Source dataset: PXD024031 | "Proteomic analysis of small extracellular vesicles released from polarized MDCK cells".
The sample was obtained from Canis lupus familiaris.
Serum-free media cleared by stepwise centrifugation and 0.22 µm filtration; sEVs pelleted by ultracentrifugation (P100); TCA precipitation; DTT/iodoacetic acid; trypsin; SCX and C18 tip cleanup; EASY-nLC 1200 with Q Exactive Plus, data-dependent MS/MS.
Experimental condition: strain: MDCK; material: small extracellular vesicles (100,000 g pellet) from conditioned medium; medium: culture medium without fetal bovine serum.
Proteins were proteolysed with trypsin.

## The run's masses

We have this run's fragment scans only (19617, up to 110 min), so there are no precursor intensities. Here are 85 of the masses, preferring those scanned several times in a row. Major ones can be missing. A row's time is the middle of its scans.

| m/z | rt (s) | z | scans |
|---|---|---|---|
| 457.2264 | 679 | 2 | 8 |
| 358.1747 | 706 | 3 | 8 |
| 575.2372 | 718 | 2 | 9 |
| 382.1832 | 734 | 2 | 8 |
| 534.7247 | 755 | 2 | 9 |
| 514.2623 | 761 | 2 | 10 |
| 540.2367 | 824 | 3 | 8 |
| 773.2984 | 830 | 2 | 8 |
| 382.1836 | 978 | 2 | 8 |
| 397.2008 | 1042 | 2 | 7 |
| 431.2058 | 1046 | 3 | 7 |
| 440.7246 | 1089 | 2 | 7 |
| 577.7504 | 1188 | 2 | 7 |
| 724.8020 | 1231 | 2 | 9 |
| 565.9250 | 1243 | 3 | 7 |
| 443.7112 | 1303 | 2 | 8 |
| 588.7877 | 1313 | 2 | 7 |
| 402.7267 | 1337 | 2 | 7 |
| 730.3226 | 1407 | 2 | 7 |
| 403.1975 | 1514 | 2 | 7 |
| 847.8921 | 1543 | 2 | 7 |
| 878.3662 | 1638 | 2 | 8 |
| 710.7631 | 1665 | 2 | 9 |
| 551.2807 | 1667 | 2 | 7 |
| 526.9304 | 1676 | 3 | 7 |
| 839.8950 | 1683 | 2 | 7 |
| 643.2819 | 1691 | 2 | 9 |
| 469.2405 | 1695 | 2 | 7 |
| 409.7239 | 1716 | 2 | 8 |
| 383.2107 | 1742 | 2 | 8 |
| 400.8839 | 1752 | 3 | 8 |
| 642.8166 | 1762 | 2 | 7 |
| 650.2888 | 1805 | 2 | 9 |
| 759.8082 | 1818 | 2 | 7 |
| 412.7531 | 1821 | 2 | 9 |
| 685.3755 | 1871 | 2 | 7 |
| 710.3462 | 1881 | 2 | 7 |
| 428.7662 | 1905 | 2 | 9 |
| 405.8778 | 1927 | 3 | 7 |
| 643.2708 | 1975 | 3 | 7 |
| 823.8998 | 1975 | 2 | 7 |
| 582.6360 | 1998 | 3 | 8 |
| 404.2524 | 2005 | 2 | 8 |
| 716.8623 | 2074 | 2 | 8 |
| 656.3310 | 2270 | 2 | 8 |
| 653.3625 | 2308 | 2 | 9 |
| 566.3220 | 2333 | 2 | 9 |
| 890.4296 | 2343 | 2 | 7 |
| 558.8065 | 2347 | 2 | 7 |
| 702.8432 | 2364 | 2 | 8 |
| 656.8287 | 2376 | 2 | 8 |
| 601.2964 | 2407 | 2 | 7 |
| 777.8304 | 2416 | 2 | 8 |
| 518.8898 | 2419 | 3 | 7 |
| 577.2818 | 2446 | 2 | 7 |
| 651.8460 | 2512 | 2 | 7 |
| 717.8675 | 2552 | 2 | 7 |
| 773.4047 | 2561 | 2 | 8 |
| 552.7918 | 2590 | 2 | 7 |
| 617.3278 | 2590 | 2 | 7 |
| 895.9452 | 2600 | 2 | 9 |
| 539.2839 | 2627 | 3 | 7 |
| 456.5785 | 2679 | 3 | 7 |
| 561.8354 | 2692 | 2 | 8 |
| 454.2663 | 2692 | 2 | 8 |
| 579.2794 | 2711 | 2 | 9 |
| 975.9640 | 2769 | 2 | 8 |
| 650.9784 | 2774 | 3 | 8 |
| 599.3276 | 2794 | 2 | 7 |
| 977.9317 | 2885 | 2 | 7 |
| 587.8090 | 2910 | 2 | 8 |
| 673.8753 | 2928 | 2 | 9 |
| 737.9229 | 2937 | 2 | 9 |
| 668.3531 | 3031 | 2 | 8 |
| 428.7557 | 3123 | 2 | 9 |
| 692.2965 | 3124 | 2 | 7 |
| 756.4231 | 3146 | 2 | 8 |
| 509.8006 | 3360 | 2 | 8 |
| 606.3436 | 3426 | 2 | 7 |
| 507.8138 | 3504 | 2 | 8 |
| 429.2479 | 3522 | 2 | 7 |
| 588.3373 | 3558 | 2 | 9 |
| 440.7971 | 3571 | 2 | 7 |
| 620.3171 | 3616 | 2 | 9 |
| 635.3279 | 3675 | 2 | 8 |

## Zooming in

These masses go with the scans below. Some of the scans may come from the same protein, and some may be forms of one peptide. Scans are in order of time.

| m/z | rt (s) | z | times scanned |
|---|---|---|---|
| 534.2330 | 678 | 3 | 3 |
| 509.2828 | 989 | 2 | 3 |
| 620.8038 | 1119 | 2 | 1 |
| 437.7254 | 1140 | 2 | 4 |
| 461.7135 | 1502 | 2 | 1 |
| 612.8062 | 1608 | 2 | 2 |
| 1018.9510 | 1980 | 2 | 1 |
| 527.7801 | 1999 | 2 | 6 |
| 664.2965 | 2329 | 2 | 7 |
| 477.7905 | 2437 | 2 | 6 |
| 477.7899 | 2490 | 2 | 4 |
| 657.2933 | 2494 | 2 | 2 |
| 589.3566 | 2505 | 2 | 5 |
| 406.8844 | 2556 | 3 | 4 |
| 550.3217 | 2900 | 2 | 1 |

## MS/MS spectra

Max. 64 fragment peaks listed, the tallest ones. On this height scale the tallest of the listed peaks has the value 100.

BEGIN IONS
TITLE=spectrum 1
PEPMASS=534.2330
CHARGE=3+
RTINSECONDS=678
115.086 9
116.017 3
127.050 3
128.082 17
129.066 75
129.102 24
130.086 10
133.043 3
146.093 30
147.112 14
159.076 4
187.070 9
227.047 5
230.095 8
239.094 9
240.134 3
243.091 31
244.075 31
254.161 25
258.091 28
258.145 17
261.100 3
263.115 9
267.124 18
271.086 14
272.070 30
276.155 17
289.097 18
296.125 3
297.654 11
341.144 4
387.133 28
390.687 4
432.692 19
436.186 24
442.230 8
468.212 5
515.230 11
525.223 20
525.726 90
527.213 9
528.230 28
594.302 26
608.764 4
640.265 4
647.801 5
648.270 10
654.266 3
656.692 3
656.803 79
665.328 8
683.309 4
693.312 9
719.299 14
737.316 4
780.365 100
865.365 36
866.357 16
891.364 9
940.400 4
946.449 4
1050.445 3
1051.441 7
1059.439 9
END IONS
What each peak is: 147.112: y1, 276.155: y2, 436.186: y3, 267.124: y4++, 648.270: y5, 719.299: y6, 891.364: y8, 1059.439: y10, 656.803: y12++, 289.097: b2, 129.102: y1-H2O, 130.086: y1-NH3, 258.145: y2-H2O, 515.230: y4-H2O, 647.801: y12-H2O++, 271.086: b2-H2O, 272.070: b2-NH3, 525.223: b4-NH3, 263.115: b4-NH3++, 693.312: b6-NH3, 865.365: b8-NH3, 432.692: b8-H2O++, 468.212: b9-H2O++, 1050.445: b10-H2O, 1051.441: b10-NH3, 525.726: b10-H2O++, 654.266: b12-H2O++, 261.100: a2, 528.230: p-H2O+++, 129.066: AG internal, 159.076: DA-CO internal, 187.070: DA internal, 230.095: C(cam)P-CO internal, 254.161: PR internal, 258.091: C(cam)P internal, 341.144: PAGD internal, 387.133: PC(cam)E internal, 527.213: PAGDAD internal, 594.302: PRPAGD internal, 133.043: immonium C(cam)
Best hit: QC(cam)PRPAGDADPC(cam)EK - very high, 99%
Source protein: Amino acid transporter (SLC1A5, K7ZSN9)

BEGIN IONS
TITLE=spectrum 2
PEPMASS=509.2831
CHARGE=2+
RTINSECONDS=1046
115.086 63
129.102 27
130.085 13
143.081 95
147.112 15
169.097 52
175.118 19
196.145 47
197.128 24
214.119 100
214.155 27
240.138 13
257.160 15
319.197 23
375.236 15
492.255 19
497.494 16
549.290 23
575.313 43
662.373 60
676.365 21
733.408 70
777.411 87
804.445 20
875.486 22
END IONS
What each peak is: 147.112: y1, 319.197: y3, 549.290: y5, 662.373: y6, 733.408: y7, 804.445: y8, 875.486: y9, 143.081: b2, 214.119: b3, 129.102: y1-H2O, 130.085: y1-NH3, 115.086: a2
Best hit: AAAAALTETAK - very high, 99%
Source protein: Multidrug resistance-associated protein 4 (Abcc4, B8K1W7)

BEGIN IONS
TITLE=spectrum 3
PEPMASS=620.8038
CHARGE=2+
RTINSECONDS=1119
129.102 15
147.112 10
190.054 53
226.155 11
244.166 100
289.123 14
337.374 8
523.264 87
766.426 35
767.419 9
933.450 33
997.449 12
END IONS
What each peak is: 147.112: y1, 244.166: y2, 766.426: y7, 190.054: b1, 289.123: b2, 997.449: b9, 129.102: y1-H2O, 226.155: y2-H2O, 933.450: b9-CH4SO, 523.264: PPRGD internal
Best hit: (ac)-M(ox)VADPPRGDPK - very high, 99%
Source protein: Amino acid transporter (SLC1A5, K7ZSN9)

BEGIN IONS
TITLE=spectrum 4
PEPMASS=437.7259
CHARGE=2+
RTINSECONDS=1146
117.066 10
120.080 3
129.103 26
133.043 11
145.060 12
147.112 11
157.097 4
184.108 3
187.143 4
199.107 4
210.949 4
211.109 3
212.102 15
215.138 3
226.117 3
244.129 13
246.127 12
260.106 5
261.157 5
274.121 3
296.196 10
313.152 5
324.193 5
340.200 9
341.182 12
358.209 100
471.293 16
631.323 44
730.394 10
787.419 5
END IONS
What each peak is: 147.112: y1, 261.157: y2, 358.209: y3, 471.293: y4, 631.323: y5, 730.394: y6, 787.419: y7, 145.060: b2, 244.129: b3, 129.103: y1-H2O, 340.200: y3-H2O, 341.182: y3-NH3, 226.117: b3-H2O, 117.066: a2, 157.097: GV internal, 184.108: PN-CO internal, 212.102: PN internal, 246.127: C(cam)I-CO internal, 260.106: VC(cam) internal, 274.121: C(cam)I internal, 133.043: immonium C(cam)
Best hit: SGVC(cam)IPNK - very high, 99%
Source protein: Complement factor I (CFI, A0A8I3Q318)

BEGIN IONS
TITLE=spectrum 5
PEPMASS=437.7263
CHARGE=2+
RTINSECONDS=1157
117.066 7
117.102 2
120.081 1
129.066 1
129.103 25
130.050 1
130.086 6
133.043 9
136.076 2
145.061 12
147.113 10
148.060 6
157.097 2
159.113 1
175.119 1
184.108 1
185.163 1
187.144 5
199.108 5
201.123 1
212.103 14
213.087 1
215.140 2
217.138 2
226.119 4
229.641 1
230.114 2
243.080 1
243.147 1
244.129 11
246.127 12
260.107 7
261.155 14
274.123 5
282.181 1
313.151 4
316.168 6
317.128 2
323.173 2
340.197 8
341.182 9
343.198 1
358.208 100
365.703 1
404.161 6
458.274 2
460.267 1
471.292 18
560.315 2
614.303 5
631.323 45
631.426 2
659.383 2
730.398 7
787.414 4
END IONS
The same precursor as scan 4 and at about the same time. The peaks in common include scan 4's b3, y1, y2, y3, y4, y5, y6 and y7.
What each peak is: 147.113: y1, 261.155: y2, 358.208: y3, 471.292: y4, 631.323: y5, 316.168: y5++, 730.398: y6, 365.703: y6++, 787.414: y7, 145.061: b2, 244.129: b3, 404.161: b4, 614.303: b6, 129.103: y1-H2O, 130.086: y1-NH3, 243.147: y2-H2O, 340.197: y3-H2O, 341.182: y3-NH3, 226.119: b3-H2O, 117.066: a2, 157.097: GV internal, 184.108: PN-CO internal, 212.103: PN internal, 246.127: C(cam)I-CO internal, 260.107: VC(cam) internal, 274.123: C(cam)I internal, 317.128: GVC(cam) internal, 133.043: immonium C(cam)
Best hit: SGVC(cam)IPNK - very high, 99%
Source protein: Complement factor I (CFI, A0A8I3Q318)

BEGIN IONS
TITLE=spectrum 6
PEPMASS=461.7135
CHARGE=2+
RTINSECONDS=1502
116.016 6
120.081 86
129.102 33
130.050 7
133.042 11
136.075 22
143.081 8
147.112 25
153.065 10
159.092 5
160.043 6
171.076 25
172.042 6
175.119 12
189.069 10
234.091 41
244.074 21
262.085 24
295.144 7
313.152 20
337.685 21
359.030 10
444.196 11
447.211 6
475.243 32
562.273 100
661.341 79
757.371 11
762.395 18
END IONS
What each peak is: 175.119: y1, 475.243: y4, 562.273: y5, 661.341: y6, 762.395: y7, 262.085: b2, 244.074: b2-H2O, 133.042: a1, 234.091: a2, 159.092: immonium W
Best hit: C(cam)TVSGWGR - very high, 99%
Source protein: Complement factor I (CFI, A0A8I3Q318)

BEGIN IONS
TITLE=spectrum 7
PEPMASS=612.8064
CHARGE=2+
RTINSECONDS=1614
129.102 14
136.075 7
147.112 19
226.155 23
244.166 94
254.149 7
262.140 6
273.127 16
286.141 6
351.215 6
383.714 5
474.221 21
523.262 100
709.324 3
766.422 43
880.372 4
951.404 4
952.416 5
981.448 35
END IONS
Relative to scan 3, the neutral mass is about 15.99 Da lighter. The peaks in common include that scan's y1, y2 and y7. Moved by the same mass: that scan's b2 to 273.127, b9 to 981.448.
What each peak is: 147.112: y1, 244.166: y2, 766.422: y7, 383.714: y7++, 273.127: b2, 981.448: b9, 129.102: y1-H2O, 226.155: y2-H2O, 286.141: VAD internal, 351.215: PPR internal, 523.262: PPRGD internal
Best hit: (ac)-MVADPPRGDPK - high, 90%
Source protein: Amino acid transporter (SLC1A5, K7ZSN9)

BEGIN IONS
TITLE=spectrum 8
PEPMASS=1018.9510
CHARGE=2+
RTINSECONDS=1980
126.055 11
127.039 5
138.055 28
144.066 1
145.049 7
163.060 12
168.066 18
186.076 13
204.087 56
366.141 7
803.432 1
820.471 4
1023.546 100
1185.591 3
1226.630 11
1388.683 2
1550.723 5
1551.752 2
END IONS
What each peak is: none
Best hit: no reliable match

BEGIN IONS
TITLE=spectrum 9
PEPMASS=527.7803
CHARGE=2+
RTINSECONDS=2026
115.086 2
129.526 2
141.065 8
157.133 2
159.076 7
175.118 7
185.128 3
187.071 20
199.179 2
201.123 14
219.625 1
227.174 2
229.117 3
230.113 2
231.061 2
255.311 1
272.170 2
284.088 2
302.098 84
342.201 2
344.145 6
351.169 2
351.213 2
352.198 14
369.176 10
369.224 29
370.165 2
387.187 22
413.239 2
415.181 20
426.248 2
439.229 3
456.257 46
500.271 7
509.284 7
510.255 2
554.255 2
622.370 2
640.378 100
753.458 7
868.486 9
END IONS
What each peak is: 175.118: y1, 272.170: y2, 369.224: y3, 456.257: y4, 640.378: y6, 753.458: y7, 868.486: y8, 187.071: b2, 302.098: b3, 415.181: b4, 351.213: y3-H2O, 352.198: y3-NH3, 439.229: y4-NH3, 509.284: y5-H2O, 622.370: y6-H2O, 284.088: b3-H2O, 510.255: b5-H2O, 159.076: a2, 387.187: a4, 157.133: LA-CO internal, 185.128: LA internal, 199.179: IL-CO internal, 201.123: DI-CO internal, 227.174: IL internal, 229.117: DI internal, 231.061: DD internal, 342.201: DIL internal, 344.145: DDI internal, 413.239: DILA internal
Best hit: ADDILASPPR - very high, 99%
Source protein: Collagen alpha-1(XVIII) chain (A0A8C0MMP1)

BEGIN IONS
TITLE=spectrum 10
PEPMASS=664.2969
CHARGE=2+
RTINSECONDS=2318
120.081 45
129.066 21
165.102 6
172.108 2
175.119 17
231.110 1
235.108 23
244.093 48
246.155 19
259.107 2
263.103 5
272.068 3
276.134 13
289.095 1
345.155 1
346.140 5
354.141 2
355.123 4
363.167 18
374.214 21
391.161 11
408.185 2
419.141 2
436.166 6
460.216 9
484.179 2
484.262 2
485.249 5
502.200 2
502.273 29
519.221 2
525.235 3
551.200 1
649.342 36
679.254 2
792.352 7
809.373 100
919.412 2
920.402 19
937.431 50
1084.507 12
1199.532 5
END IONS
What each peak is: 175.119: y1, 246.155: y2, 374.214: y3, 502.273: y4, 649.342: y5, 809.373: y6, 937.431: y7, 1084.507: y8, 1199.532: y9, 129.066: b2, 244.093: b3, 391.161: b4, 519.221: b5, 679.254: b6, 484.262: y4-H2O, 485.249: y4-NH3, 792.352: y6-NH3, 920.402: y7-NH3, 363.167: a4, 235.108: DF-CO internal, 263.103: DF internal, 276.134: FQ internal, 289.095: QC(cam) internal, 436.166: FQC(cam) internal, 120.081: immonium F
Best hit: GADFQC(cam)FQQAR - very high, 99%
Source protein: Collagen alpha-1(XVIII) chain (A0A8C0MMP1)

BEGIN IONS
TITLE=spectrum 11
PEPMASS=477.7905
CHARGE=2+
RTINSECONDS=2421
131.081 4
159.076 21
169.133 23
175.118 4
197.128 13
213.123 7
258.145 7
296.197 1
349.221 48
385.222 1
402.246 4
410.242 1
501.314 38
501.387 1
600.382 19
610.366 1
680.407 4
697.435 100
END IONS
What each peak is: 175.118: y1, 402.246: y3, 501.314: y4, 600.382: y5, 697.435: y6, 349.221: y6++, 159.076: b2, 258.145: b3, 385.222: y3-NH3, 680.407: y6-NH3, 131.081: a2, 169.133: VP-CO internal, 197.128: VP internal, 296.197: VPV internal, 410.242: PVVN internal
Best hit: TGVPVVNLR - very high, 99%
Source protein: Collagen alpha-1(XVIII) chain (A0A8C0MMP1)

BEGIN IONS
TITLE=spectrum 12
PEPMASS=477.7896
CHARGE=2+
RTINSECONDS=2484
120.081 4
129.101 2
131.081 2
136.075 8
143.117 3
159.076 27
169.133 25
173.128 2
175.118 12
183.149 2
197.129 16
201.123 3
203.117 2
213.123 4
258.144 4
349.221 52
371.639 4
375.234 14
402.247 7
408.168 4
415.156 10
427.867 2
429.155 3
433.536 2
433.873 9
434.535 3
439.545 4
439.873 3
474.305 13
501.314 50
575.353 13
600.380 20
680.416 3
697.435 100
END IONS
The same precursor as scan 11. The peaks in common include that scan's b2, b3, y1, y3, y4, y5, y6 and y6++.
What each peak is: 175.118: y1, 402.247: y3, 501.314: y4, 600.380: y5, 697.435: y6, 349.221: y6++, 159.076: b2, 258.144: b3, 131.081: a2, 169.133: VP-CO internal, 197.129: VP internal
Best hit: TGVPVVNLR - very high, 99%
Source protein: Collagen alpha-1(XVIII) chain (A0A8C0MMP1)

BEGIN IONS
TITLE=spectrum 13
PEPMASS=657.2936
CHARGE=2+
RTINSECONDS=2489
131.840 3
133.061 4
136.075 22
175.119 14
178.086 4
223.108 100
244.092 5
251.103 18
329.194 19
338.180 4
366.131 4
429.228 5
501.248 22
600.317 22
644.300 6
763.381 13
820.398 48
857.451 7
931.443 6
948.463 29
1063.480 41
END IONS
What each peak is: 175.119: y1, 338.180: y2, 501.248: y3, 600.317: y4, 763.381: y5, 820.398: y6, 948.463: y7, 1063.480: y8, 251.103: b2, 366.131: b3, 931.443: y7-NH3, 223.108: a2, 244.092: DQ internal, 136.075: immonium Y
Best hit: SYDQGYVYYR - very high, 99%
Source protein: protein-lysine 6-oxidase (A0A8C0Z190)

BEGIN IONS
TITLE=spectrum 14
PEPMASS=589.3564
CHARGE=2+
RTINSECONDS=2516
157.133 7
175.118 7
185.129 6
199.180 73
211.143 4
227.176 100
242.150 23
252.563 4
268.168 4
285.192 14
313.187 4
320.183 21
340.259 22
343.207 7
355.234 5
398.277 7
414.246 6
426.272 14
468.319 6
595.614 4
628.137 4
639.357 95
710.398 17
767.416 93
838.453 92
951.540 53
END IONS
What each peak is: 175.118: y1, 343.207: y3, 414.246: y4, 639.357: y6, 320.183: y6++, 710.398: y7, 767.416: y8, 838.453: y9, 951.540: y10, 227.176: b2, 340.259: b3, 468.319: b5, 199.180: a2, 157.133: LA-CO internal, 185.129: LA internal, 242.150: LAG internal, 313.187: LAGA internal, 355.234: LLAG internal
Best hit: LLLAGAPQAPAR - very high, 99%
Source protein: protein-lysine 6-oxidase (A0A8C0Z190)

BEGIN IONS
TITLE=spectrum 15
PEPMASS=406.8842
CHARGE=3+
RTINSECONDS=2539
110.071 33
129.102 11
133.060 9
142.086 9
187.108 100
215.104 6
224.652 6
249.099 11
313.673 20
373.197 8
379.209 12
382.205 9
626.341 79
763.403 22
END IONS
What each peak is: 626.341: y5, 313.673: y5++, 763.403: y6, 382.205: y6++, 215.104: b2, 187.108: a2, 379.209: LQH internal, 110.071: immonium H
Best hit: DVLQHPAWPR - high, 90%
Source protein: Collagen alpha-1(XVIII) chain (A0A8C0MMP1)

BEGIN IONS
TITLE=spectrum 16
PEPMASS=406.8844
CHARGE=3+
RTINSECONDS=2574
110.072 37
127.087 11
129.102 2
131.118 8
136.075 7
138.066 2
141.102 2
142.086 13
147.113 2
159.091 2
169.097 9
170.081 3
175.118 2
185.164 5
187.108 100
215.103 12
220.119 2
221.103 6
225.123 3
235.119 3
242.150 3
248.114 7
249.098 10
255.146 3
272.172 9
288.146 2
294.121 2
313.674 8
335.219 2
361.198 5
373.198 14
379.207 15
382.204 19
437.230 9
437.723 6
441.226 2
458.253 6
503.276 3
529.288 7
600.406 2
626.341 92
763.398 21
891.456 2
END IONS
Same precursor as scan 15. The peaks in common include that scan's b2, y5, y5++, y6 and y6++.
What each peak is: 175.118: y1, 272.172: y2, 458.253: y3, 529.288: y4, 626.341: y5, 313.674: y5++, 763.398: y6, 382.204: y6++, 891.456: y7, 215.103: b2, 255.146: y2-NH3, 441.226: y3-NH3, 437.723: y7-NH3++, 187.108: a2, 141.102: PA-CO internal, 169.097: PA internal, 235.119: HP internal, 242.150: LQ internal, 379.207: LQH internal, 110.072: immonium H, 159.091: immonium W
Best hit: DVLQHPAWPR - very high, 99%
Source protein: Collagen alpha-1(XVIII) chain (A0A8C0MMP1)

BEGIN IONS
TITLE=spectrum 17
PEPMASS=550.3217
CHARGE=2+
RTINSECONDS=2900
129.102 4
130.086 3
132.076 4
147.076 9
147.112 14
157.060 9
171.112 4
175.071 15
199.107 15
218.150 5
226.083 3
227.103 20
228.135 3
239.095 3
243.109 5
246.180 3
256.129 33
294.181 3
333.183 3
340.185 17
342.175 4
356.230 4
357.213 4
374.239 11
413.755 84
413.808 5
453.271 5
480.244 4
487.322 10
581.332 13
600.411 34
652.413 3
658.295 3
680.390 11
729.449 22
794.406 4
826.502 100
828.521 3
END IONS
What each peak is: 147.112: y1, 246.180: y2, 374.239: y3, 487.322: y4, 600.411: y5, 729.449: y6, 826.502: y7, 413.755: y7++, 175.071: b2, 129.102: y1-H2O, 130.086: y1-NH3, 356.230: y3-H2O, 357.213: y3-NH3, 157.060: b2-H2O, 256.129: b3-H2O, 147.076: a2, 199.107: PE-CO internal, 227.103: PE internal, 228.135: QV internal, 340.185: PEL internal, 453.271: PELI internal, 581.332: PELIQ internal
Best hit: SSVPELIQVK - very high, 99%
Source protein: Amino acid transporter (SLC1A5, K7ZSN9)

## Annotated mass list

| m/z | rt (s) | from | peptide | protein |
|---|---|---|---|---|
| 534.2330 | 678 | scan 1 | QC(cam)PRPAGDADPC(cam)EK | SLC1A5 |
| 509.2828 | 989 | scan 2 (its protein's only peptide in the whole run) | AAAAALTETAK | Abcc4 (rests on one peptide) |
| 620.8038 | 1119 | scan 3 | (ac)-M(ox)VADPPRGDPK | SLC1A5 |
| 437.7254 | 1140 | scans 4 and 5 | SGVC(cam)IPNK | CFI |
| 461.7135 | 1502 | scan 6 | C(cam)TVSGWGR | CFI |
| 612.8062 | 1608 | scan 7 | (ac)-MVADPPRGDPK | SLC1A5 |
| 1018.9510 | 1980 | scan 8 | not assigned | - |
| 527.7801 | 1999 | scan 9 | ADDILASPPR | Collagen alpha-1(XVIII) chain (A0A8C0MMP1) |
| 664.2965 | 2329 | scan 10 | GADFQC(cam)FQQAR | Collagen alpha-1(XVIII) chain (A0A8C0MMP1) |
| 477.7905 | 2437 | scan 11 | TGVPVVNLR | Collagen alpha-1(XVIII) chain (A0A8C0MMP1) |
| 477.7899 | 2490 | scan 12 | TGVPVVNLR | Collagen alpha-1(XVIII) chain (A0A8C0MMP1) |
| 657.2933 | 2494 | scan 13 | SYDQGYVYYR | protein-lysine 6-oxidase (A0A8C0Z190) |
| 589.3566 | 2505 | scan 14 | LLLAGAPQAPAR | protein-lysine 6-oxidase (A0A8C0Z190) |
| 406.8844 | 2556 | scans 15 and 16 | DVLQHPAWPR | Collagen alpha-1(XVIII) chain (A0A8C0MMP1) |
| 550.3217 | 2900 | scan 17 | SSVPELIQVK | SLC1A5 |

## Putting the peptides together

- Scans 1, 3, 7 and 17: 3 peptides of Amino acid transporter (SLC1A5, K7ZSN9). These scans cover residues 1-11, 497-506 and 527-540 of its 544 residues.
- Scans 4, 5 and 6: 2 peptides of Complement factor I (CFI, A0A8I3Q318). These scans cover residues 284-291 and 483-490 of its 599 residues.
- Scans 9, 10, 11, 12, 15 and 16: 4 peptides of Collagen alpha-1(XVIII) chain (A0A8C0MMP1). These scans cover residues 1492-1501, 1562-1572, 1601-1609 and 1641-1650 of its 1718 residues.
- Scans 13 and 14: 2 peptides of protein-lysine 6-oxidase (A0A8C0Z190). These scans cover residues 80-91 and 221-230 of its 763 residues.